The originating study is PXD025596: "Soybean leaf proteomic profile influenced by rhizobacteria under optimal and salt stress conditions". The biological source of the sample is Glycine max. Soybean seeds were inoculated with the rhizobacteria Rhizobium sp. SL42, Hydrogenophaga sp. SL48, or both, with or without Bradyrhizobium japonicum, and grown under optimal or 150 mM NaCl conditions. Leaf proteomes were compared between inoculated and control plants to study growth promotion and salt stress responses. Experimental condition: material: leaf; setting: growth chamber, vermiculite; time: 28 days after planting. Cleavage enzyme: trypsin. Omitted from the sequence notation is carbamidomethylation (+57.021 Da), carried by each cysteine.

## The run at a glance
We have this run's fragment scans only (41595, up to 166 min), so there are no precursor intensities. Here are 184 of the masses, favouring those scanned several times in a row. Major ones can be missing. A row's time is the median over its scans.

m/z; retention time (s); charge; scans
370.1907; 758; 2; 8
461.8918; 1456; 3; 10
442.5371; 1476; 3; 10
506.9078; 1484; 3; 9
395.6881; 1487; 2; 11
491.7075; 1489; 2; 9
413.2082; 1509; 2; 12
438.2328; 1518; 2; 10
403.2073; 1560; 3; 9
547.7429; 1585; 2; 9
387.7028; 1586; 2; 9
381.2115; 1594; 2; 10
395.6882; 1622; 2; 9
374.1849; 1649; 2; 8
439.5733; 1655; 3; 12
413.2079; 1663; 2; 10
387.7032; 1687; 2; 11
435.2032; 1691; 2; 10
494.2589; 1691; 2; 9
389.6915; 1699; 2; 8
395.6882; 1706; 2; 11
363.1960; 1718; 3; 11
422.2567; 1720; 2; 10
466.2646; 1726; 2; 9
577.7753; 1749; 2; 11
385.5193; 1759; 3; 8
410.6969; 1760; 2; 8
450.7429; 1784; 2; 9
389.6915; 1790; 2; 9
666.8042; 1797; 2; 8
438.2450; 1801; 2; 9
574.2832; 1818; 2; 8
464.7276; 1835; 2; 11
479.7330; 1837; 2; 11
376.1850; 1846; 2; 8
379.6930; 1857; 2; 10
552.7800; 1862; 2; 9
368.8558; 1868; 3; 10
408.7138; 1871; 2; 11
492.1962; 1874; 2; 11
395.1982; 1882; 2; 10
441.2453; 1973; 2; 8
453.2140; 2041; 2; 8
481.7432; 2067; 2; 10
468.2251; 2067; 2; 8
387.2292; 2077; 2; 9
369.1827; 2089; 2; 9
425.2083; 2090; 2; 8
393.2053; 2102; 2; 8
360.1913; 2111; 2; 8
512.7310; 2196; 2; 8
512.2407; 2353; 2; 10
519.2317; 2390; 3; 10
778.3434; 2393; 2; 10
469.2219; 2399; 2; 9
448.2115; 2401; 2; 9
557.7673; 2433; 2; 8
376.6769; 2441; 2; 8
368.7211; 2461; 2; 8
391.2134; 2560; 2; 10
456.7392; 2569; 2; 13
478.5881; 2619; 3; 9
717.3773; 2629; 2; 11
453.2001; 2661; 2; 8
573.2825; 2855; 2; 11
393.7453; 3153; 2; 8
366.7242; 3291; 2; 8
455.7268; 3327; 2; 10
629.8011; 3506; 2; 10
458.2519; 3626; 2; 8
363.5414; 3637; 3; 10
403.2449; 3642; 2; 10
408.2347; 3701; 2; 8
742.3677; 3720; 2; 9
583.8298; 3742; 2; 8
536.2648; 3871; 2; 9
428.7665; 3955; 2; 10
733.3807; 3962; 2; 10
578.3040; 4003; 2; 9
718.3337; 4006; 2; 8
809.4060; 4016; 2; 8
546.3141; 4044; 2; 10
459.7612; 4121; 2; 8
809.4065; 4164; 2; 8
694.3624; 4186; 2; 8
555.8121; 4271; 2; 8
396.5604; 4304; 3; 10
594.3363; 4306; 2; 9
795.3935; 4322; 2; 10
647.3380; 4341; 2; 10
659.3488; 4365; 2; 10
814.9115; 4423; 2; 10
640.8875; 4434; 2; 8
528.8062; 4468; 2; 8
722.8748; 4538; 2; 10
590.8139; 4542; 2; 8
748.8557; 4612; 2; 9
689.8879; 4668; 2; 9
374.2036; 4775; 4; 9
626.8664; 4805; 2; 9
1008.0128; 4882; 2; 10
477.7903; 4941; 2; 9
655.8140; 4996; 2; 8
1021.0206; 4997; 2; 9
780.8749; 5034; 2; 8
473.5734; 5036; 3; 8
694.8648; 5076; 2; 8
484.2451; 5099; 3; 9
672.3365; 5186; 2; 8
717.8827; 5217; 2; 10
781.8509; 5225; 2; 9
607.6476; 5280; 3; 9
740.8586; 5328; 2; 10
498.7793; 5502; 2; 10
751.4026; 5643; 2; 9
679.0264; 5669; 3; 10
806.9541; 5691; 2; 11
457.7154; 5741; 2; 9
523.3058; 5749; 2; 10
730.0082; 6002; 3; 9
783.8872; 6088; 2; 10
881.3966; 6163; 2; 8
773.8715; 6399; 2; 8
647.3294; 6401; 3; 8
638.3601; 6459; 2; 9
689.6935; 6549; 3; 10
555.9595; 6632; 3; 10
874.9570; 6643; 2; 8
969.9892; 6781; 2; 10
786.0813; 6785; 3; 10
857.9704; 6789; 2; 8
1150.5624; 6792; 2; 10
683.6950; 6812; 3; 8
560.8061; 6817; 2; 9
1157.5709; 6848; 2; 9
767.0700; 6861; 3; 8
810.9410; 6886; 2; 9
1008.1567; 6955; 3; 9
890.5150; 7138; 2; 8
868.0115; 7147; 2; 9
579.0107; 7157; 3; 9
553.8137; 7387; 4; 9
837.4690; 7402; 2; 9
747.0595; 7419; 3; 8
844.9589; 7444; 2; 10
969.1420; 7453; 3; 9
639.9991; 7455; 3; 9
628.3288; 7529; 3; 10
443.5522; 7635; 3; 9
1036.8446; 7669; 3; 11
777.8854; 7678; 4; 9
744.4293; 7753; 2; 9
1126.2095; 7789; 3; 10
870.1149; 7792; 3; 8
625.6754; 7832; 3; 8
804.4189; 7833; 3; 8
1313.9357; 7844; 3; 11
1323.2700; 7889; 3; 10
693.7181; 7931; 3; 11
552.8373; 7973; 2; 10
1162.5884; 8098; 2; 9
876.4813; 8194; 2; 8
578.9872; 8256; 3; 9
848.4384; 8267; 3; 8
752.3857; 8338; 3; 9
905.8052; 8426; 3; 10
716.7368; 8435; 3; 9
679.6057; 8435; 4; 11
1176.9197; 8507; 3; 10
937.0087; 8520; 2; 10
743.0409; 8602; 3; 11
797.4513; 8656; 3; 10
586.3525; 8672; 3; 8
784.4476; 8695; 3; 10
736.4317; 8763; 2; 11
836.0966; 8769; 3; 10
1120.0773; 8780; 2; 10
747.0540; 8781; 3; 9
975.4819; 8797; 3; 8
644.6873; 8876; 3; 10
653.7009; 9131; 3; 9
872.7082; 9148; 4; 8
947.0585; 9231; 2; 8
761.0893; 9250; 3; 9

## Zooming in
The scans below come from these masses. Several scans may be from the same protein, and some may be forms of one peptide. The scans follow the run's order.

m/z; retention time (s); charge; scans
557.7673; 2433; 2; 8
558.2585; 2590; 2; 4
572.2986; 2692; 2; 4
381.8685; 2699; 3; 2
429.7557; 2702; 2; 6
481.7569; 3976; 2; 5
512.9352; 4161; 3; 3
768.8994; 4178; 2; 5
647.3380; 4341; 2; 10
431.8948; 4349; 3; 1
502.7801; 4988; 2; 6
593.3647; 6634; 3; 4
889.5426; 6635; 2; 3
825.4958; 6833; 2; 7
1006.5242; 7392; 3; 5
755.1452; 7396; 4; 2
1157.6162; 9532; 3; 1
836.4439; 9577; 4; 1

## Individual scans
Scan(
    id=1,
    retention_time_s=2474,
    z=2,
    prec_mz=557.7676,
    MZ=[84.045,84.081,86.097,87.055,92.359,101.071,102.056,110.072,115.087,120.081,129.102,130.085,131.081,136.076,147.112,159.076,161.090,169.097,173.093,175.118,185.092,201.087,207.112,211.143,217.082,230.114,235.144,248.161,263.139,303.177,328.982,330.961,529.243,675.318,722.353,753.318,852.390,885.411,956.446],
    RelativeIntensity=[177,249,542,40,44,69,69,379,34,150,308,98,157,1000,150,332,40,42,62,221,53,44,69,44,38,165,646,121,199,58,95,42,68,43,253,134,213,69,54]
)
Best hit: SAAYYQQGAR
Est. probability: 99%
Alternative assignments: -
Source protein: a variant or close relative of Fructose-bisphosphate aldolase (LOC100775844, I1LPX6)
Fragment matches: {"136.076": "Y immonium", "159.076": "b2", "722.353": "y6", "175.118": "y1", "84.045": "Q-NH3 immonium", "230.114": "b3", "131.081": "a2", "885.411": "y7", "101.071": "Q immonium", "303.177": "y3", "956.446": "y8"}

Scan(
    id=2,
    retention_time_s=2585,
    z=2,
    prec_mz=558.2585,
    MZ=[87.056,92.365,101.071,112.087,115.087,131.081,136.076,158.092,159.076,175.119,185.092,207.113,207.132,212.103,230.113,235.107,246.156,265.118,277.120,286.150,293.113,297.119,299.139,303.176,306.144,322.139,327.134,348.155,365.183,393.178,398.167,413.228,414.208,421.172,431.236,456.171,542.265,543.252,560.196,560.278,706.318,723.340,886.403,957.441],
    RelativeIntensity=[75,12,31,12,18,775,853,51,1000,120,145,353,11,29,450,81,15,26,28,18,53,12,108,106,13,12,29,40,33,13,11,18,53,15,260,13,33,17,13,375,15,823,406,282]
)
Best hit: SAAYYEQGAR
Est. probability: 99%
Alternative assignments: -
Source protein: Fructose-bisphosphate aldolase (LOC100775844, I1LPX6)
Fragment matches: {"159.076": "b2", "136.076": "Y immonium", "723.340": "y6", "131.081": "a2", "230.113": "b3", "886.403": "y7", "560.278": "y5", "207.113": "AY-CO internal", "957.441": "y8", "431.236": "y4", "175.119": "y1", "299.139": "YY-CO internal", "303.176": "y3", "235.107": "AY internal", "293.113": "YE internal", "414.208": "y4-NH3", "158.092": "y1-NH3", "365.183": "a4", "542.265": "y5-H2O", "101.071": "Q immonium", "212.103": "b3-H2O", "327.134": "YY internal", "265.118": "YE-CO internal", "286.150": "y3-NH3", "413.228": "y4-H2O", "543.252": "y5-NH3", "421.172": "YEQ internal", "706.318": "y6-NH3", "246.156": "y2", "306.144": "AAY internal", "393.178": "b4", "112.087": "R-NH3 immonium"}

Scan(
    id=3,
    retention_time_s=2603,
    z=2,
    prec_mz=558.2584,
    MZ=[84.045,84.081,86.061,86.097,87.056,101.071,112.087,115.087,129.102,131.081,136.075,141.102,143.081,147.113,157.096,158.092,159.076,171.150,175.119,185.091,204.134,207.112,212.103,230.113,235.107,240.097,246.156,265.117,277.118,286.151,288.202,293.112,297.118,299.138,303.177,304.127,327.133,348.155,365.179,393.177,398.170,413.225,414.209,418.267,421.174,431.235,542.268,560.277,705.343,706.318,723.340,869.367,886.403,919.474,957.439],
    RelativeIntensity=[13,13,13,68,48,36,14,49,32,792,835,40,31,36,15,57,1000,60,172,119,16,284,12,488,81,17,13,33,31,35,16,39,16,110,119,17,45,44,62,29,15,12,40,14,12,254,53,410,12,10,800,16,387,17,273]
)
Same precursor as scan 2 and at about the same time. The peaks in common include that scan's y1, y2, y3, y4, y5, y6, y7 and y8.
Best hit: SAAYYEQGAR
Est. probability: 99%
Alternative assignments: -
Source protein: Fructose-bisphosphate aldolase (LOC100775844, I1LPX6)
Fragment matches: {"159.076": "b2", "136.075": "Y immonium", "723.340": "y6", "131.081": "a2", "230.113": "b3", "560.277": "y5", "886.403": "y7", "207.112": "AY-CO internal", "957.439": "y8", "431.235": "y4", "175.119": "y1", "303.177": "y3", "299.138": "YY-CO internal", "235.107": "AY internal", "365.179": "a4", "158.092": "y1-NH3", "542.268": "y5-H2O", "115.087": "AA-CO internal", "327.133": "YY internal", "414.209": "y4-NH3", "293.112": "YE internal", "101.071": "Q immonium", "286.151": "y3-NH3", "265.117": "YE-CO internal", "143.081": "AA internal", "393.177": "b4", "398.170": "AYY internal", "112.087": "R-NH3 immonium", "246.156": "y2", "84.045": "E-H2O immonium", "212.103": "b3-H2O", "421.174": "YEQ internal", "413.225": "y4-H2O", "706.318": "y6-NH3"}

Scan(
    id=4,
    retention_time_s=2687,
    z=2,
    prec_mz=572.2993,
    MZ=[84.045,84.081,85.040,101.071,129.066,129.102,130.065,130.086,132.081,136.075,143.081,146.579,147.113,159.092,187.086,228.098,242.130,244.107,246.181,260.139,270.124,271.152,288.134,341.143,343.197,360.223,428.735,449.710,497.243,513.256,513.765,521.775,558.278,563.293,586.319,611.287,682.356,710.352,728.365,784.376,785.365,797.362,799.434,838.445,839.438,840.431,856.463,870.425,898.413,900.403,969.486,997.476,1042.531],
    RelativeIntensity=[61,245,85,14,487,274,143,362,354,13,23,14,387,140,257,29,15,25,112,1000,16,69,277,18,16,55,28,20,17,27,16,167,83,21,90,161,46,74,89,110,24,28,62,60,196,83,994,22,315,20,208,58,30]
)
Best hit: TWGGRPENVK
Est. probability: 99%
Alternative assignments: -
Source protein: Fructose-bisphosphate aldolase (LOC100775844, I1LPX6)
Fragment matches: {"260.139": "a2", "856.463": "y8", "147.113": "y1", "130.086": "y1-NH3", "898.413": "b8", "288.134": "b2", "129.102": "y1-H2O", "84.081": "K-NH3 immonium", "969.486": "a9", "839.438": "y8-NH3", "521.775": "y9(2+)", "159.092": "W immonium", "246.181": "y2", "784.376": "b7", "586.319": "y5", "558.278": "b5", "271.152": "GGR internal", "799.434": "y7", "84.045": "E-H2O immonium", "838.445": "y8-H2O", "997.476": "b9", "360.223": "y3", "1042.531": "y9", "428.735": "y8(2+)", "513.256": "y9-NH3(2+)", "244.107": "WG internal", "870.425": "a8", "563.293": "parent-H2O(2+)", "449.710": "b8(2+)", "341.143": "PEN internal", "497.243": "RPEN internal", "343.197": "y3-NH3", "270.124": "b2-H2O"}

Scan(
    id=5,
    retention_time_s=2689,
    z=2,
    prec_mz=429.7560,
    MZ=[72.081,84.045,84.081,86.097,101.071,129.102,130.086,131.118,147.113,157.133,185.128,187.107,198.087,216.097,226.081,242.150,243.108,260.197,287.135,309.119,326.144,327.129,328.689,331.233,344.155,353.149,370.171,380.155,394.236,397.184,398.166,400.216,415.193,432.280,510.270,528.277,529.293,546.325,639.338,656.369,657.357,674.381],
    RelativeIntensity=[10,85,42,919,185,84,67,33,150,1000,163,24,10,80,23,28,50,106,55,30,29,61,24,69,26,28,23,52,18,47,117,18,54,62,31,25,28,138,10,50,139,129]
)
Best hit: ALQNTALK
Est. probability: 99%
Alternative assignments: -
Source protein: Fructose-bisphosphate aldolase (LOC100775844, I1LPX6)
Fragment matches: {"157.133": "a2", "86.097": "L/I immonium", "101.071": "Q immonium", "185.128": "b2", "147.113": "y1", "657.357": "y6-NH3", "546.325": "y5", "674.381": "y6", "260.197": "y2", "84.045": "Q-NH3 immonium", "129.102": "y1-H2O", "216.097": "NT internal", "331.233": "y3", "130.086": "y1-NH3", "432.280": "y4", "287.135": "NTA internal", "415.193": "QNTA internal", "243.108": "QN internal", "656.369": "y6-H2O", "84.081": "K-NH3 immonium", "510.270": "b5-H2O", "326.144": "QNT-H2O internal", "242.150": "LQ internal", "529.293": "y5-NH3", "344.155": "QNT internal", "528.277": "b5", "328.689": "y6-H2O(2+)", "400.216": "NTAL internal", "394.236": "y7(2+)", "198.087": "NT-H2O internal"}

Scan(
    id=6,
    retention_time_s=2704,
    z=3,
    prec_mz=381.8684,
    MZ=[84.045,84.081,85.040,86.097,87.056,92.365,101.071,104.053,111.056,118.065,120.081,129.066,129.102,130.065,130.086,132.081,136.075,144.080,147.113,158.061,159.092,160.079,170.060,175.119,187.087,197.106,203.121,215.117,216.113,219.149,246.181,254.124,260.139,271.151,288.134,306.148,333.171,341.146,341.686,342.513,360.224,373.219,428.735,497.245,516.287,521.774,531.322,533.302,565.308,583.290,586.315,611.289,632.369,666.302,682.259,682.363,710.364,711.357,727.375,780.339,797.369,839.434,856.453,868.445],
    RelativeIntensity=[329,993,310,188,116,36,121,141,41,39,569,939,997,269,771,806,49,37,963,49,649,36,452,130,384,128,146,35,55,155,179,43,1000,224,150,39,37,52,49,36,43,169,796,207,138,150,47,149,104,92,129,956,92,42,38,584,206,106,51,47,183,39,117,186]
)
Same neutral mass as scan 4, at another charge and at about the same time. Shared peaks include scan 4's b2, y1, y2, y3, y5, y8(2+) and y9(2+).
Best hit: TWGGRPENVK
Est. probability: 99%
Alternative assignments: -
Source protein: Fructose-bisphosphate aldolase (LOC100775844, I1LPX6)
Fragment matches: {"260.139": "a2", "129.102": "y1-H2O", "84.081": "K-NH3 immonium", "147.113": "y1", "428.735": "y8(2+)", "130.086": "y1-NH3", "159.092": "W immonium", "84.045": "E-H2O immonium", "271.151": "GGR internal", "497.245": "RPEN internal", "246.181": "y2", "521.774": "y9(2+)", "288.134": "b2", "586.315": "y5", "87.056": "N immonium", "341.146": "PEN internal", "360.224": "y3", "839.434": "y8-NH3"}

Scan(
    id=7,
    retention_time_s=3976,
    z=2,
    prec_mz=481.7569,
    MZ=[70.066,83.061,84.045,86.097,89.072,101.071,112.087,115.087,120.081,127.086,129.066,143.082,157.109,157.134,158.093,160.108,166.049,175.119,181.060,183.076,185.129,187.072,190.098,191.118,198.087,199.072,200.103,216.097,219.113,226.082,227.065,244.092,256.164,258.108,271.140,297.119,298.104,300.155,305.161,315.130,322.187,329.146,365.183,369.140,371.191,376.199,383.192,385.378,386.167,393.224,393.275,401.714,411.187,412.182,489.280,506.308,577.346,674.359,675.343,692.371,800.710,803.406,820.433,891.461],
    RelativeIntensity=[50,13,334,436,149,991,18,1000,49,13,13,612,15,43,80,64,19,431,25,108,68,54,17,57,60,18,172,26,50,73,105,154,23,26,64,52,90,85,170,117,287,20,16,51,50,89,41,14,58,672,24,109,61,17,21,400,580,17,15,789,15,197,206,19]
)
Best hit: AAQDALAFR
Est. probability: 99%
Alternative assignments: -
Source protein: Fructose-bisphosphate aldolase (LOC100775844, I1LPX6)
Fragment matches: {"115.087": "a2", "101.071": "Q immonium", "692.371": "y6", "393.224": "y3", "143.082": "b2", "577.346": "y5", "86.097": "L/I immonium", "175.119": "y1", "506.308": "y4", "84.045": "Q-NH3 immonium", "322.187": "y2", "820.433": "y7", "803.406": "y7-NH3", "200.103": "AQ internal", "305.161": "y2-NH3", "244.092": "QD internal", "315.130": "AQD internal", "401.714": "y7-H2O(2+)", "376.199": "y3-NH3", "300.155": "DAL internal", "158.093": "y1-NH3", "185.129": "AL internal", "271.140": "b3", "386.167": "b4", "191.118": "AF-CO internal", "187.072": "DA internal", "369.140": "b4-NH3", "371.191": "DALA internal", "219.113": "AF internal", "120.081": "F immonium", "157.134": "AL-CO internal", "216.097": "QD-CO internal", "256.164": "ALA internal", "489.280": "y4-NH3", "891.461": "y8", "112.087": "R-NH3 immonium", "674.359": "y6-H2O", "675.343": "y6-NH3", "157.109": "y1-H2O"}

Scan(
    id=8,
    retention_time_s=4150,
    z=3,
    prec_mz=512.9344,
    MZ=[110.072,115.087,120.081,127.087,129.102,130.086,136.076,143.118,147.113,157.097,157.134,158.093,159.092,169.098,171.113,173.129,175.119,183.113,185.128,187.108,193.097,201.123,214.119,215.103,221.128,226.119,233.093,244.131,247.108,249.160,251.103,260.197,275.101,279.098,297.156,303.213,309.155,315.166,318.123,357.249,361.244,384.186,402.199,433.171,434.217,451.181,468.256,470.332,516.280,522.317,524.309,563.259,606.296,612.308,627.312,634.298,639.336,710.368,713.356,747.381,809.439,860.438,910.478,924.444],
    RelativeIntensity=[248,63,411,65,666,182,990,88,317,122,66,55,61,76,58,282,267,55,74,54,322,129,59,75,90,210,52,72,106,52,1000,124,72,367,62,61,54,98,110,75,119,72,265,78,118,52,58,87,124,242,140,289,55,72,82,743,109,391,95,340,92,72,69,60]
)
Best hit: DKASPQTVADYTLK
Est. probability: 99%
Alternative assignments: -
Source protein: Fructose-bisphosphate aldolase (LOC100775844, I1LPX6)
Fragment matches: {"136.076": "Y immonium", "129.102": "y1-H2O", "710.368": "y6", "147.113": "y1", "402.199": "b4", "226.119": "b2-H2O", "130.086": "y1-NH3", "524.309": "y4", "260.197": "y2", "361.244": "y3", "639.336": "y5", "315.166": "b3", "809.439": "y7", "627.312": "b6", "384.186": "b4-H2O", "244.131": "b2", "297.156": "b3-H2O", "451.181": "ADYT internal"}
Likely interfering peptide: DYLAEVCR/2 at m/z 513.24, with y1 175.119, b2 279.098, y3 434.217, y4 563.259, y5 634.298, y6 747.381

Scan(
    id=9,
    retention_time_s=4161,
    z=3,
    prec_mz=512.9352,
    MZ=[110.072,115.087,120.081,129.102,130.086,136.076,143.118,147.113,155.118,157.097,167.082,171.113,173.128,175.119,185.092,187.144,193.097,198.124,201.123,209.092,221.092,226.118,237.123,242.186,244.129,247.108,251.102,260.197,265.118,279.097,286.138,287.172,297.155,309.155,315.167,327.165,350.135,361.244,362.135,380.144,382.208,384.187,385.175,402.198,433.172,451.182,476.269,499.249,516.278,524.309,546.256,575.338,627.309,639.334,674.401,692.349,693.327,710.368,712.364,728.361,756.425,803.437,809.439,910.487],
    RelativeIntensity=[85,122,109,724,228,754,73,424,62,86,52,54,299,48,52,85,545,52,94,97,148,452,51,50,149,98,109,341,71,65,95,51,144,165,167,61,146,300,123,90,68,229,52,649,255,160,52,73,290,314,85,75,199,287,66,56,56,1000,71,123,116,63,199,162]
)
Same precursor as scan 8 and at about the same time. Recurring here: that scan's b6, y1, y2, y3, y4, y5, y6 and y7.
Best hit: DKASPQTVADYTLK
Est. probability: 99%
Alternative assignments: -
Source protein: Fructose-bisphosphate aldolase (LOC100775844, I1LPX6)
Fragment matches: {"710.368": "y6", "136.076": "Y immonium", "129.102": "y1-H2O", "402.198": "b4", "226.118": "b2-H2O", "147.113": "y1", "260.197": "y2", "524.309": "y4", "361.244": "y3", "173.128": "TV-CO internal", "639.334": "y5", "384.187": "b4-H2O", "130.086": "y1-NH3", "809.439": "y7", "627.309": "b6", "315.167": "b3", "309.155": "PQT-H2O internal", "910.487": "y8", "451.182": "ADYT internal", "244.129": "b2", "350.135": "ADY internal", "297.155": "b3-H2O", "362.135": "DYT-H2O internal", "728.361": "b7", "251.102": "DY-CO internal", "247.108": "YT-H2O internal", "286.138": "VAD internal", "201.123": "TV internal", "380.144": "DYT internal", "157.097": "SP-CO internal", "143.118": "VA-CO internal", "499.249": "b5", "265.118": "YT internal", "279.097": "DY internal", "327.165": "PQT internal", "171.113": "VA internal", "167.082": "SP-H2O internal", "185.092": "SP internal", "385.175": "b4-NH3", "287.172": "a3", "237.123": "YT-CO internal", "242.186": "y2-H2O"}

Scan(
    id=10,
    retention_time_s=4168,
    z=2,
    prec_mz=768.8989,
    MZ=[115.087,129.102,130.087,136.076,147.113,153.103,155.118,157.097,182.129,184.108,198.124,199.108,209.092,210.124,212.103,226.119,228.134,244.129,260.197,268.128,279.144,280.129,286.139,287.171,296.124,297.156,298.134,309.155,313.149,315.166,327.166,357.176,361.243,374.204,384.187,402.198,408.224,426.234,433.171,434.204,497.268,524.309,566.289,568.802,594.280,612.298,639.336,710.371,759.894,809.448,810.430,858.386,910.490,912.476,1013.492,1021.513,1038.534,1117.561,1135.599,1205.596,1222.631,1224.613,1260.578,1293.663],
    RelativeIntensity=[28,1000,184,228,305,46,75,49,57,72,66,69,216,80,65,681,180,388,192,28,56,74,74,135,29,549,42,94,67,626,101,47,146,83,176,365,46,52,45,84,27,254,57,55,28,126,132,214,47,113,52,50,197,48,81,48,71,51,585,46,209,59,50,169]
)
The same neutral mass as scan 9, in a different charge state and at about the same time. Recurring here: that scan's y1, y2, y3, y4, y5, y6, y7 and y8.
Best hit: DKASPQTVADYTLK
Est. probability: 99%
Alternative assignments: -
Source protein: Fructose-bisphosphate aldolase (LOC100775844, I1LPX6)
Fragment matches: {"129.102": "y1-H2O", "226.119": "b2-H2O", "315.166": "b3", "1135.599": "y10", "297.156": "b3-H2O", "244.129": "b2", "402.198": "b4", "147.113": "y1", "524.309": "y4", "136.076": "Y immonium", "710.371": "y6", "1222.631": "y11", "910.490": "y8", "260.197": "y2", "130.087": "y1-NH3", "384.187": "b4-H2O", "1293.663": "y12", "361.243": "y3", "287.171": "a3", "639.336": "y5", "612.298": "PQTVAD internal", "809.448": "y7", "327.166": "PQT internal", "309.155": "PQT-H2O internal", "374.204": "a4", "1013.492": "b10", "286.139": "VAD internal", "313.149": "SPQ internal", "426.234": "PQTV internal", "1260.578": "b12-NH3", "1021.513": "y9-NH3", "759.894": "parent-H2O(2+)", "1205.596": "y11-NH3", "497.268": "PQTVA internal"}

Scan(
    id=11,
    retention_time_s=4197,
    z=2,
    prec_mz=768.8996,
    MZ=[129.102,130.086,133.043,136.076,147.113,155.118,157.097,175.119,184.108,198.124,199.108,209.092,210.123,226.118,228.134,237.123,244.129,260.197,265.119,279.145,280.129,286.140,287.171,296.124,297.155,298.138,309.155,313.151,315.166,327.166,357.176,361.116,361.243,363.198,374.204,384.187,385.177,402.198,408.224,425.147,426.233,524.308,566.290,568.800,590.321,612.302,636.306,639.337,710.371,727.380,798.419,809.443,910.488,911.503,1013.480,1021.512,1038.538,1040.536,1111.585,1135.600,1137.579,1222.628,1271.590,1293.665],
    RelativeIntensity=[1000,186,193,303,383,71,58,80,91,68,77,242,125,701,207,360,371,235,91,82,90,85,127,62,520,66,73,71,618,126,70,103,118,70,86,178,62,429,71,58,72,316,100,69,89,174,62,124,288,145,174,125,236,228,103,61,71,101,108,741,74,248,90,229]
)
The same neutral mass as scan 9, in a different charge state. Shared peaks include that scan's y1, y2, y3, y4, y5, y6, y7 and y8.
Best hit: DKASPQTVADYTLK
Est. probability: 99%
Alternative assignments: -
Source protein: Fructose-bisphosphate aldolase (LOC100775844, I1LPX6)
Fragment matches: {"129.102": "y1-H2O", "1135.600": "y10", "226.118": "b2-H2O", "315.166": "b3", "297.155": "b3-H2O", "402.198": "b4", "147.113": "y1", "244.129": "b2", "237.123": "YT-CO internal", "524.308": "y4", "136.076": "Y immonium", "710.371": "y6", "1222.628": "y11", "910.488": "y8", "260.197": "y2", "1293.665": "y12", "130.086": "y1-NH3", "384.187": "b4-H2O", "612.302": "PQTVAD internal", "287.171": "a3", "327.166": "PQT internal", "809.443": "y7", "639.337": "y5", "361.243": "y3", "1013.480": "b10", "265.119": "YT internal", "374.204": "a4", "286.140": "VAD internal", "309.155": "PQT-H2O internal", "426.233": "PQTV internal", "1038.538": "y9", "313.151": "SPQ internal", "298.138": "b3-NH3", "385.177": "b4-NH3", "1021.512": "y9-NH3"}

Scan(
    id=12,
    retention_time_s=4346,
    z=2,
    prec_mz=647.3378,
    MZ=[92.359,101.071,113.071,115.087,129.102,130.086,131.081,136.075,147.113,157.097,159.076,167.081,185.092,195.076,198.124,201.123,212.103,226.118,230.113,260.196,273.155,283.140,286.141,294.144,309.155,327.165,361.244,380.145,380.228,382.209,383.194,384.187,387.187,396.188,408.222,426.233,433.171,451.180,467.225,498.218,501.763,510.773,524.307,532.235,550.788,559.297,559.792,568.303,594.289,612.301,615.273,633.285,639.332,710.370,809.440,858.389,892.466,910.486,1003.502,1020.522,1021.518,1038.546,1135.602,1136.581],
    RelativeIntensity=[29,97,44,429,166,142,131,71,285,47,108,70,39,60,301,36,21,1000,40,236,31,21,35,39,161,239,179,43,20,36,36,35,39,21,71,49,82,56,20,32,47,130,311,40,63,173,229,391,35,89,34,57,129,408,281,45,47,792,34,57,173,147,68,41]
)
Compared with scan 8, this peptide measures about 243.12 Da lighter. Shared peaks include scan 8's y1, y2, y3, y4, y5, y6 and y7. Shifted by that mass: scan 8's b4 to 159.076 (b2 here), b6 to 384.187 (b4 here).
Best hit: ASPQTVADYTLK
Est. probability: 99%
Alternative assignments: -
Source protein: Fructose-bisphosphate aldolase (LOC100775844, I1LPX6)
Fragment matches: {"226.118": "PQ internal", "910.486": "y8", "710.370": "y6", "568.303": "y10(2+)", "524.307": "y4", "198.124": "PQ-CO internal", "147.113": "y1", "809.440": "y7", "327.165": "PQT internal", "260.196": "y2", "559.792": "y10-NH3(2+)", "361.244": "y3", "1021.518": "y9-NH3", "559.297": "y10-H2O(2+)", "129.102": "y1-H2O", "309.155": "PQT-H2O internal", "1038.546": "y9", "130.086": "y1-NH3", "131.081": "a2", "510.773": "y9-H2O(2+)", "639.332": "y5", "159.076": "b2", "101.071": "Q immonium", "612.301": "PQTVAD internal", "136.075": "Y immonium", "167.081": "SP-H2O internal", "1135.602": "y10", "451.180": "ADYT internal", "426.233": "PQTV internal", "157.097": "SP-CO internal", "380.145": "DYT internal", "230.113": "QT internal", "185.092": "SP internal", "387.187": "TVAD internal", "201.123": "TV internal", "384.187": "b4", "286.141": "VAD internal", "212.103": "QT-H2O internal", "467.225": "b5-H2O"}

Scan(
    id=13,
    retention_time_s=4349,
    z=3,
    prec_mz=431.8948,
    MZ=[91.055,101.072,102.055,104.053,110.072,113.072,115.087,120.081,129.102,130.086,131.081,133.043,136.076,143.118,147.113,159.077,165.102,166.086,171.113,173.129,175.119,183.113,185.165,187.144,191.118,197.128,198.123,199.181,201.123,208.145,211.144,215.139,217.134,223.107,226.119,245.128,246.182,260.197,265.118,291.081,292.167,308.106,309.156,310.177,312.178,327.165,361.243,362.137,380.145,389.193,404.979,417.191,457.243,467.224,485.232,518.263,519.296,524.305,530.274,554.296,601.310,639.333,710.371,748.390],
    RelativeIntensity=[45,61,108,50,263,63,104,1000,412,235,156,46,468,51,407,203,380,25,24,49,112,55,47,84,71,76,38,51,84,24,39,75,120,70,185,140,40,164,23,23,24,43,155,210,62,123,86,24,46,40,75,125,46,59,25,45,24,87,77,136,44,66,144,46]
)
Same neutral mass as scan 12, at another charge and at about the same time. The peaks in common include that scan's b2, y1, y2, y3, y4, y5 and y6.
Best hit: ASPQTVADYTLK
Est. probability: 99%
Alternative assignments: -
Source protein: Fructose-bisphosphate aldolase (LOC100775844, I1LPX6)
Fragment matches: {"136.076": "Y immonium", "129.102": "y1-H2O", "147.113": "y1", "130.086": "y1-NH3", "159.077": "b2", "260.197": "y2", "131.081": "a2", "309.156": "PQT-H2O internal", "710.371": "y6", "327.165": "PQT internal", "524.305": "y4", "361.243": "y3", "639.333": "y5", "101.072": "Q immonium", "467.224": "b5-H2O", "380.145": "DYT internal", "485.232": "b5", "362.137": "DYT-H2O internal"}

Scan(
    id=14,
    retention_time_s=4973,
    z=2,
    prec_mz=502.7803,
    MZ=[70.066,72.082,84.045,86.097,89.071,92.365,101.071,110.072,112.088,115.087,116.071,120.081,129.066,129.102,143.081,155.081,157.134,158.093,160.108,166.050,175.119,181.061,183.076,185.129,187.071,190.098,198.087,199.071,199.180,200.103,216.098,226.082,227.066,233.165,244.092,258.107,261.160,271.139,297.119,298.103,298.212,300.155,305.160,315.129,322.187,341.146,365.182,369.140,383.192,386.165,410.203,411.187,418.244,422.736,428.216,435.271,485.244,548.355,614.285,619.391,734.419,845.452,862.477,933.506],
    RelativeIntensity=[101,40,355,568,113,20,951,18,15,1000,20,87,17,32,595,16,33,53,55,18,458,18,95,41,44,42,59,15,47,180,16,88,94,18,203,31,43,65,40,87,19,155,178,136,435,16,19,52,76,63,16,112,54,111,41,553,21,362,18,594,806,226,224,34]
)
Best hit: AAQDALLFR
Est. probability: 99%
Alternative assignments: -
Source protein: a variant or close relative of Fructose-bisphosphate aldolase (LOC100775844, I1LPX6)
Fragment matches: {"115.087": "a2", "101.071": "Q immonium", "734.419": "y6", "143.081": "b2", "619.391": "y5", "86.097": "L/I immonium", "435.271": "y3", "175.119": "y1", "322.187": "y2", "548.355": "y4", "84.045": "Q-NH3 immonium", "845.452": "y7-NH3", "862.477": "y7", "244.092": "QD internal", "200.103": "AQ internal", "305.160": "y2-NH3", "300.155": "DAL internal", "315.129": "AQD internal", "422.736": "y7-H2O(2+)", "120.081": "F immonium", "271.139": "b3", "386.165": "b4", "418.244": "y3-NH3", "158.093": "y1-NH3", "369.140": "b4-NH3", "187.071": "DA internal", "261.160": "LF internal", "428.216": "QDAL internal", "185.129": "AL internal", "933.506": "y8", "157.134": "AL-CO internal", "298.212": "ALL internal", "233.165": "LF-CO internal", "216.098": "QD-CO internal", "112.088": "R-NH3 immonium"}

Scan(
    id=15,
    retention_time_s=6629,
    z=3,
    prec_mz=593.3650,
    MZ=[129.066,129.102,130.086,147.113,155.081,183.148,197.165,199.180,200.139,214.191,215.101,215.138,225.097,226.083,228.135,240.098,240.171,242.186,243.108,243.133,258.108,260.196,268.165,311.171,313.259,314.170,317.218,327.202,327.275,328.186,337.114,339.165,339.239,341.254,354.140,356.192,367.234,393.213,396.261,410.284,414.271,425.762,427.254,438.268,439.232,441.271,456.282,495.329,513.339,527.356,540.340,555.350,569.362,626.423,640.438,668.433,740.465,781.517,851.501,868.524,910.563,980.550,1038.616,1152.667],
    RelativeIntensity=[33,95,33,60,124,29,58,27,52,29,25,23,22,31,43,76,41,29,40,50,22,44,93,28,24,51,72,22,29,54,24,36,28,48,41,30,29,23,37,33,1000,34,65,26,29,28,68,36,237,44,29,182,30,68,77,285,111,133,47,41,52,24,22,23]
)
Best hit: KIVDVLLEQNIVPGIK
Est. probability: 99%
Alternative assignments: -
Source protein: Fructose-bisphosphate aldolase (LOC100775844, I1LPX6)
Fragment matches: {"414.271": "y4", "668.433": "b6", "513.339": "y5", "555.350": "b5", "781.517": "b7", "155.081": "PG internal", "740.465": "y7", "129.102": "y1-H2O", "268.165": "PGI internal", "640.438": "a6", "240.098": "EQ-H2O internal", "317.218": "y3", "626.423": "y6", "456.282": "b4", "427.254": "IVDV internal", "147.113": "y1", "328.186": "IVD internal", "200.139": "NI-CO internal", "910.563": "b8", "314.170": "VDV internal", "243.133": "LE internal", "341.254": "b3", "851.501": "y8-NH3", "527.356": "a5", "260.196": "y2", "228.135": "NI internal", "868.524": "y8", "243.108": "QN internal", "396.261": "y4-H2O", "130.086": "y1-NH3", "356.192": "QNI internal", "367.234": "IVPG internal", "242.186": "b2", "214.191": "a2", "441.271": "DVLL internal", "438.268": "b4-H2O", "215.101": "VD internal", "313.259": "a3", "1152.667": "b10", "215.138": "LE-CO internal", "1038.616": "b9", "327.202": "NIV internal", "258.108": "EQ internal"}

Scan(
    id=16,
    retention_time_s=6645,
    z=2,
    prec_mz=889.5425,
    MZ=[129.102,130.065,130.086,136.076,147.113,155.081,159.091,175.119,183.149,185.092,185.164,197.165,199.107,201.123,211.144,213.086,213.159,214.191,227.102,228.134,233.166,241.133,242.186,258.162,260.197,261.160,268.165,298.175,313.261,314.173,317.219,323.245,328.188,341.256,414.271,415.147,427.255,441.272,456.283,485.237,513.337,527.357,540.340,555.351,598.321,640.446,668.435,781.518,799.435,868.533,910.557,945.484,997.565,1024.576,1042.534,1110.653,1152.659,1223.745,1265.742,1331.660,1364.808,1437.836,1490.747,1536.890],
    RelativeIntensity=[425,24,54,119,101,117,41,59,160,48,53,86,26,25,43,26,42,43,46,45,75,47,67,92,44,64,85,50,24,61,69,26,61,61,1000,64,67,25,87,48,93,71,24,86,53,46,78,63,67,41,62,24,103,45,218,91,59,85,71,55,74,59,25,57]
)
Same neutral mass as scan 15, in a different charge state and at about the same time. Recurring here: that scan's b8, b10, y1, y2, y3, y4, y5 and y8.
Best hit: KIVDVLLEQNIVPGIK
Est. probability: 99%
Alternative assignments: -
Source protein: Fructose-bisphosphate aldolase (LOC100775844, I1LPX6)
Fragment matches: {"414.271": "y4", "129.102": "y1-H2O", "155.081": "PG internal", "997.565": "y9", "147.113": "y1", "513.337": "y5", "1110.653": "y10", "456.283": "b4", "555.351": "b5", "1223.745": "y11", "268.165": "PGI internal", "668.435": "b6", "1364.808": "b12", "1265.742": "b11", "527.357": "a5", "317.219": "y3", "242.186": "b2", "427.255": "IVDV internal", "781.518": "b7", "910.557": "b8", "314.173": "VDV internal", "341.256": "b3", "328.188": "IVD internal", "1437.836": "y13", "1152.659": "b10", "1536.890": "y14", "130.086": "y1-NH3", "185.164": "IV-CO internal", "485.237": "LEQN internal", "228.134": "NI internal", "260.197": "y2", "214.191": "a2", "213.159": "IV internal", "868.533": "y8", "323.245": "b3-H2O", "441.272": "DVLL internal", "313.261": "a3"}

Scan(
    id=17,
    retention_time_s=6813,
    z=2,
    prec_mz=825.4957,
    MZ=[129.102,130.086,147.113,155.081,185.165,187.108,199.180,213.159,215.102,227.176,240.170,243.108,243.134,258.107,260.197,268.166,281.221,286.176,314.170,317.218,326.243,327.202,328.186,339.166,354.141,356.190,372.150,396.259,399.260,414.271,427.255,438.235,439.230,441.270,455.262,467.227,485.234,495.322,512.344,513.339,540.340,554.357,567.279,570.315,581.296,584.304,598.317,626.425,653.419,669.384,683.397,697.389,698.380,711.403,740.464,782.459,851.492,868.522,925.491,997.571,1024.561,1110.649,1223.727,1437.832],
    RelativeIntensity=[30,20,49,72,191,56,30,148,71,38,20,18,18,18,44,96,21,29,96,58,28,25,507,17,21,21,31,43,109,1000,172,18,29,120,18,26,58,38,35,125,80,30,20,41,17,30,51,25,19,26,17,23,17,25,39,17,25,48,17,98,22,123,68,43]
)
Relative to scan 16, this peptide measures about 128.09 Da lighter. Recurring here: that scan's y3, y4, y5, y8, y9, y10, y11 and y13. Shifted by that mass: that scan's b3 to 213.159 (b2 here), b4 to 328.186 (b3 here), b5 to 427.255 (b4 here), b6 to 540.340 (b5 here), b7 to 653.419 (b6 here).
Best hit: IVDVLLEQNIVPGIK
Est. probability: 99%
Alternative assignments: -
Source protein: Fructose-bisphosphate aldolase (LOC100775844, I1LPX6)
Fragment matches: {"414.271": "y4", "328.186": "b3", "185.165": "a2", "427.255": "b4", "213.159": "b2", "513.339": "y5", "1110.649": "y10", "441.270": "DVLL internal", "399.260": "a4", "997.571": "y9", "268.166": "PGI internal", "314.170": "VDV internal", "540.340": "b5", "155.081": "PG internal", "215.102": "VD internal", "1223.727": "y11", "485.234": "LEQN internal", "317.218": "y3", "187.108": "VD-CO internal", "147.113": "y1", "868.522": "y8", "260.197": "y2", "1437.832": "y13", "396.259": "y4-H2O", "740.464": "y7", "227.176": "LL internal", "512.344": "a5", "372.150": "EQN internal", "199.180": "LL-CO internal", "129.102": "y1-H2O", "326.243": "VLL internal", "851.492": "y8-NH3", "626.425": "y6", "327.202": "NIV internal", "1024.561": "b9", "356.190": "QNI internal", "354.141": "EQN-H2O internal", "130.086": "y1-NH3", "653.419": "b6", "243.108": "QN internal", "243.134": "LE internal", "258.107": "EQ internal", "455.262": "QNIV internal", "782.459": "b7"}

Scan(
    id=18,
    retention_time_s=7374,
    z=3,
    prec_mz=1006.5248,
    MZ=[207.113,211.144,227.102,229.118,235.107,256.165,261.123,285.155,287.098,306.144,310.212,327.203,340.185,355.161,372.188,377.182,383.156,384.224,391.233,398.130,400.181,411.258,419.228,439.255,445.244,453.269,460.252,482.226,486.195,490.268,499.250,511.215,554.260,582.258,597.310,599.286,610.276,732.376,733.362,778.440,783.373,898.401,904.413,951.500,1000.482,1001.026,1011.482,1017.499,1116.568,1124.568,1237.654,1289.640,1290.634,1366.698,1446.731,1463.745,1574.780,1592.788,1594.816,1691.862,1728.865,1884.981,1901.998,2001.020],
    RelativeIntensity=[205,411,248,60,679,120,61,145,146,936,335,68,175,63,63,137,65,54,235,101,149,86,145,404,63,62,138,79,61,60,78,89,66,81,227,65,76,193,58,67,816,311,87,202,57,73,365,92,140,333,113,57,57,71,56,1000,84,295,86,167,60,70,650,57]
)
Best hit: YAAIAQDNGLVPIVEPEILLDGEHGIDR
Est. probability: 99%
Alternative assignments: -
Source protein: Fructose-bisphosphate aldolase (LOC100775844, I1LPX6)
Fragment matches: {"1463.745": "y13", "306.144": "b3", "783.373": "y7", "235.107": "b2", "1901.998": "y17", "211.144": "PI internal", "439.255": "PIVE internal", "1011.482": "y9", "310.212": "LVP internal", "1124.568": "y10", "898.401": "y8", "1592.788": "y14", "227.102": "EP internal", "391.233": "a4", "597.310": "y5", "207.113": "a2", "951.500": "y17(2+)", "732.376": "y13(2+)", "340.185": "PEI internal", "1691.862": "y15", "400.181": "DNGL internal", "287.098": "DNG internal", "419.228": "b4", "285.155": "NGL internal", "1116.568": "b11", "460.252": "y4", "256.165": "AAI internal", "1237.654": "y11", "1017.499": "b10", "904.413": "b9", "1574.780": "y14-H2O", "1001.026": "y18(2+)", "1366.698": "y12", "1884.981": "y17-NH3", "327.203": "AAIA internal", "453.269": "PEIL internal", "490.268": "b5", "229.118": "VE internal", "1446.731": "y13-NH3", "384.224": "AIAQ internal"}

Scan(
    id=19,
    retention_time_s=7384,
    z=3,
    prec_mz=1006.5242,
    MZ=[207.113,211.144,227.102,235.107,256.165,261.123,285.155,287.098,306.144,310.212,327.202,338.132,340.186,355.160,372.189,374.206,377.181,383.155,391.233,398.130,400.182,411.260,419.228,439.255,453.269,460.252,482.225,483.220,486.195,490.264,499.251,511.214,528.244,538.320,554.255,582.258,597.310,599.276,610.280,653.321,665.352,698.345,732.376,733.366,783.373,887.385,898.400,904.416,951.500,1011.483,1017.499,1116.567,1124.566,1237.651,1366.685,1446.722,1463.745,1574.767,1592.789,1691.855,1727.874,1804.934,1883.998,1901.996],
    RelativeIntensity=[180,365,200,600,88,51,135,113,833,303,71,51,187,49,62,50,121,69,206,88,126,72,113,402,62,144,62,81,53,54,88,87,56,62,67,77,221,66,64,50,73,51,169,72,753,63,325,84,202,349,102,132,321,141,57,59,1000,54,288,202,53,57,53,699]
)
Same precursor as scan 18 and at about the same time. Recurring here: that scan's y11, y12, y13, y13(2+), y14, y15, y17 and y17(2+).
Best hit: YAAIAQDNGLVPIVEPEILLDGEHGIDR
Est. probability: 99%
Alternative assignments: -
Source protein: Fructose-bisphosphate aldolase (LOC100775844, I1LPX6)
Fragment matches: {"1463.745": "y13", "306.144": "b3", "783.373": "y7", "1901.996": "y17", "235.107": "b2", "439.255": "PIVE internal", "211.144": "PI internal", "1011.483": "y9", "898.400": "y8", "1124.566": "y10", "310.212": "LVP internal", "1592.789": "y14", "597.310": "y5", "391.233": "a4", "1691.855": "y15", "951.500": "y17(2+)", "227.102": "EP internal", "340.186": "PEI internal", "207.113": "a2", "732.376": "y13(2+)", "460.252": "y4", "1237.651": "y11", "285.155": "NGL internal", "1116.567": "b11", "400.182": "DNGL internal", "287.098": "DNG internal", "419.228": "b4", "1017.499": "b10", "256.165": "AAI internal", "904.416": "b9", "665.352": "PIVEPE internal", "327.202": "AAIA internal", "887.385": "b9-NH3", "453.269": "PEIL internal", "1446.722": "y13-NH3", "1366.685": "y12", "1804.934": "y16", "490.264": "b5", "1574.767": "y14-H2O", "1883.998": "y17-H2O"}

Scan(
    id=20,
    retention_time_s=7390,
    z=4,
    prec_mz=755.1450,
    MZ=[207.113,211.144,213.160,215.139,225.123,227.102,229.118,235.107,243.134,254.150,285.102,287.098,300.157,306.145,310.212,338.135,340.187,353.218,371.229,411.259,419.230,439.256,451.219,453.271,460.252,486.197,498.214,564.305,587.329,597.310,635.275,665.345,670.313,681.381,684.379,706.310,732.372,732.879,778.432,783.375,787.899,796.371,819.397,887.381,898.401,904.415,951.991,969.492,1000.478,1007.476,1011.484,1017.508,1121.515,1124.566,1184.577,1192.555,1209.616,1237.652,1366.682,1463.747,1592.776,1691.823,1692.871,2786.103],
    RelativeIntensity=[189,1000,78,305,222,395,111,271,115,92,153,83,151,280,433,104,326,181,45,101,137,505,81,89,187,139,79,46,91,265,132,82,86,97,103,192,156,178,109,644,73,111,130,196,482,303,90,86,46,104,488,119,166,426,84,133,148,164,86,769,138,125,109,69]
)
Same neutral mass as scan 19, in a different charge state and at about the same time. Shared peaks include scan 19's y8, y9, y10, y11, y12, y13, y13(2+) and y14.
Best hit: YAAIAQDNGLVPIVEPEILLDGEHGIDR
Est. probability: 99%
Alternative assignments: -
Source protein: Fructose-bisphosphate aldolase (LOC100775844, I1LPX6)
Fragment matches: {"211.144": "PI internal", "1463.747": "y13", "783.375": "y7", "439.256": "PIVE internal", "1011.484": "y9", "898.401": "y8", "310.212": "LVP internal", "1124.566": "y10", "227.102": "EP internal", "340.187": "PEI internal", "215.139": "EI-CO internal", "904.415": "b9", "306.145": "b3", "235.107": "b2", "597.310": "y5", "225.123": "EI-H2O internal", "887.381": "b9-NH3", "207.113": "a2", "460.252": "y4", "732.879": "y13(2+) isotope", "1237.652": "y11", "732.372": "y13(2+)", "1592.776": "y14", "419.230": "b4", "1017.508": "b10", "243.134": "EI internal", "229.118": "VE internal", "681.381": "PEILLD internal", "453.271": "PEIL internal", "1366.682": "y12", "287.098": "DNG internal", "665.345": "PIVEPE internal", "213.160": "LV internal", "787.899": "y14-H2O(2+)", "1000.478": "b10-NH3"}

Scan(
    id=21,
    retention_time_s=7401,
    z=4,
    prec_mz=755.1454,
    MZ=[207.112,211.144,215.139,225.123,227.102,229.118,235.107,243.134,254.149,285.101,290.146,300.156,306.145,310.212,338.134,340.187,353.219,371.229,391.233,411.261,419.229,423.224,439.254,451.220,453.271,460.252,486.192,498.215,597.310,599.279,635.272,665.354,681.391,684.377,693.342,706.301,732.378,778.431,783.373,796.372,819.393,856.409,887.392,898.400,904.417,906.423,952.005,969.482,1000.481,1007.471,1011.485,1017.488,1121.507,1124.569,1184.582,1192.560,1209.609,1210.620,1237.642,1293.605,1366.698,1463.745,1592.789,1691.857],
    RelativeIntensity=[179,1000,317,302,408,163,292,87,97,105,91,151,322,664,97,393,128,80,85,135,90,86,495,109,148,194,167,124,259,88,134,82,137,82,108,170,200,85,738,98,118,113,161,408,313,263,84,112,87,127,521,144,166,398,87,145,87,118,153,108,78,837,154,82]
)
Same neutral mass as scan 18, in a different charge state and at about the same time. Recurring here: that scan's y9, y10, y11, y12, y13, y13(2+), y14 and y15.
Best hit: YAAIAQDNGLVPIVEPEILLDGEHGIDR
Est. probability: 99%
Alternative assignments: -
Source protein: Fructose-bisphosphate aldolase (LOC100775844, I1LPX6)
Fragment matches: {"211.144": "PI internal", "1463.745": "y13", "783.373": "y7", "310.212": "LVP internal", "1011.485": "y9", "439.254": "PIVE internal", "227.102": "EP internal", "898.400": "y8", "1124.569": "y10", "340.187": "PEI internal", "306.145": "b3", "215.139": "EI-CO internal", "904.417": "b9", "225.123": "EI-H2O internal", "235.107": "b2", "597.310": "y5", "732.378": "y13(2+)", "460.252": "y4", "207.112": "a2", "229.118": "VE internal", "887.392": "b9-NH3", "1592.789": "y14", "1237.642": "y11", "453.271": "PEIL internal", "290.146": "y2", "419.229": "b4", "1000.481": "b10-NH3", "243.134": "EI internal", "391.233": "a4", "1691.857": "y15", "665.354": "PIVEPE internal", "1366.698": "y12"}

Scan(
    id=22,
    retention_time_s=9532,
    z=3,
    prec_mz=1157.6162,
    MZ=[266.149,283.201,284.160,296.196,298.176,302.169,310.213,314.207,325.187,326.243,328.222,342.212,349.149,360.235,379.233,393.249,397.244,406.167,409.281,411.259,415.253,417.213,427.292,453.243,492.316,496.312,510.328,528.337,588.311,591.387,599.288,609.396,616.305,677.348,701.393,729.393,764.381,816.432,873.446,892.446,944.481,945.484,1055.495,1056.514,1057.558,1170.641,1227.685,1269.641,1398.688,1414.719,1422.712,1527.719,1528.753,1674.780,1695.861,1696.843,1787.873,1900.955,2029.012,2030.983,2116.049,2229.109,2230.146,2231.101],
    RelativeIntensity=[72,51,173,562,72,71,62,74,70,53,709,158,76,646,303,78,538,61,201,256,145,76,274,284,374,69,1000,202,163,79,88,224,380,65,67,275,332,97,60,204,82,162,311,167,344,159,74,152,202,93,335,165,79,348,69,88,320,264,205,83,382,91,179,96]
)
Best hit: TLLVTVPGLGQYISGAILFEETLYQSTTDGRK
Est. probability: 99%
Alternative assignments: -
Source protein: Fructose-bisphosphate aldolase (LOC100775844, I1LPX6)
Fragment matches: {"510.328": "b5-H2O", "328.222": "b3", "360.235": "y3", "296.196": "LVT-H2O internal", "397.244": "VTVP internal", "2116.049": "y19", "616.305": "PGLGQY internal", "1674.780": "y14", "1422.712": "y26(2+)", "764.381": "y7", "1787.873": "y15", "1055.495": "y9", "453.243": "PGLGQ internal", "427.292": "b4", "1900.955": "y16", "609.396": "b6-H2O", "2029.012": "y18", "892.446": "y8", "528.337": "b5", "1398.688": "y12", "409.281": "b4-H2O", "1527.719": "y13", "1269.641": "y11", "2229.109": "y20", "349.149": "GQY internal", "314.207": "LVT internal", "298.176": "TVP internal", "325.187": "PGLG internal", "677.348": "y6", "310.213": "b3-H2O", "326.243": "LLV internal"}

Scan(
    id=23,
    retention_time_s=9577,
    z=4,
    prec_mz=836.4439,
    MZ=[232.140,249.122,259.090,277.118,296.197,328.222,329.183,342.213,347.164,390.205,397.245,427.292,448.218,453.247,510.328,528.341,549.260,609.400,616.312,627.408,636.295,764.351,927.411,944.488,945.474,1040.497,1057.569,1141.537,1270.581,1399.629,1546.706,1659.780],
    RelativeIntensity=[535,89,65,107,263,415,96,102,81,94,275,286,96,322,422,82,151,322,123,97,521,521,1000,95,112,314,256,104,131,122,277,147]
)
Compared with scan 22, this peptide measures about 128.08 Da lighter. The peaks in common include scan 22's b3, b4 and b5. Moved by the same mass: that scan's y6 to 549.260 (y5 here), y7 to 636.295 (y6 here), y8 to 764.351 (y7 here), y9 to 927.411 (y8 here), y11 to 1141.537 (y10 here).
Best hit: TLLVTVPGLGQYISGAILFEETLYQSTTDGR
Est. probability: 99%
Alternative assignments: -
Source protein: Fructose-bisphosphate aldolase (LOC100775844, I1LPX6)
Fragment matches: {"927.411": "y8", "232.140": "y2", "636.295": "y6", "764.351": "y7", "510.328": "b5-H2O", "328.222": "b3", "453.247": "PGLGQ internal", "609.400": "b6-H2O", "1040.497": "y9", "427.292": "b4", "1546.706": "y13", "397.245": "VTVP internal", "549.260": "y5", "1659.780": "y14", "1270.581": "y11", "1399.629": "y12", "277.118": "FE internal", "1141.537": "y10", "627.408": "b6", "448.218": "y4", "329.183": "ISGA internal", "249.122": "FE-CO internal", "528.341": "b5", "347.164": "y3", "259.090": "EE internal"}

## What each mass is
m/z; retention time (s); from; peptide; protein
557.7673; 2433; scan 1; SAAYYQQGAR; a variant or close relative of Fructose-bisphosphate aldolase (I1LPX6)
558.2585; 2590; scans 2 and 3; SAAYYEQGAR; Fructose-bisphosphate aldolase (I1LPX6)
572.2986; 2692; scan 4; TWGGRPENVK; Fructose-bisphosphate aldolase (I1LPX6)
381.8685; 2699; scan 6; TWGGRPENVK; Fructose-bisphosphate aldolase (I1LPX6)
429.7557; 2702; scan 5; ALQNTALK; Fructose-bisphosphate aldolase (I1LPX6)
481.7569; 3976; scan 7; AAQDALAFR; Fructose-bisphosphate aldolase (I1LPX6)
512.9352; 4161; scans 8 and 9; DKASPQTVADYTLK; Fructose-bisphosphate aldolase (I1LPX6)
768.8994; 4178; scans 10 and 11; DKASPQTVADYTLK; Fructose-bisphosphate aldolase (I1LPX6)
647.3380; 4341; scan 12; ASPQTVADYTLK; Fructose-bisphosphate aldolase (I1LPX6)
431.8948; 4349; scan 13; ASPQTVADYTLK; Fructose-bisphosphate aldolase (I1LPX6)
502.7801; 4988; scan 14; AAQDALLFR; a variant or close relative of Fructose-bisphosphate aldolase (I1LPX6)
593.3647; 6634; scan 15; KIVDVLLEQNIVPGIK; Fructose-bisphosphate aldolase (I1LPX6)
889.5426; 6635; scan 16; KIVDVLLEQNIVPGIK; Fructose-bisphosphate aldolase (I1LPX6)
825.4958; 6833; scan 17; IVDVLLEQNIVPGIK; Fructose-bisphosphate aldolase (I1LPX6)
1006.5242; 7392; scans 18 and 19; YAAIAQDNGLVPIVEPEILLDGEHGIDR; Fructose-bisphosphate aldolase (I1LPX6)
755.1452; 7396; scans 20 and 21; YAAIAQDNGLVPIVEPEILLDGEHGIDR; Fructose-bisphosphate aldolase (I1LPX6)
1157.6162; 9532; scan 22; TLLVTVPGLGQYISGAILFEETLYQSTTDGRK; Fructose-bisphosphate aldolase (I1LPX6)
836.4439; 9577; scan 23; TLLVTVPGLGQYISGAILFEETLYQSTTDGR; Fructose-bisphosphate aldolase (I1LPX6)

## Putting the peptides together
- Scans 1, 2, 3, 4, 5, 6, 7, 8, 9, 10, 11, 12, 13, 14, 15, 16, 17, 18, 19, 20, 21, 22 and 23: 13 peptides of Fructose-bisphosphate aldolase (LOC100775844, I1LPX6) or of its close relatives.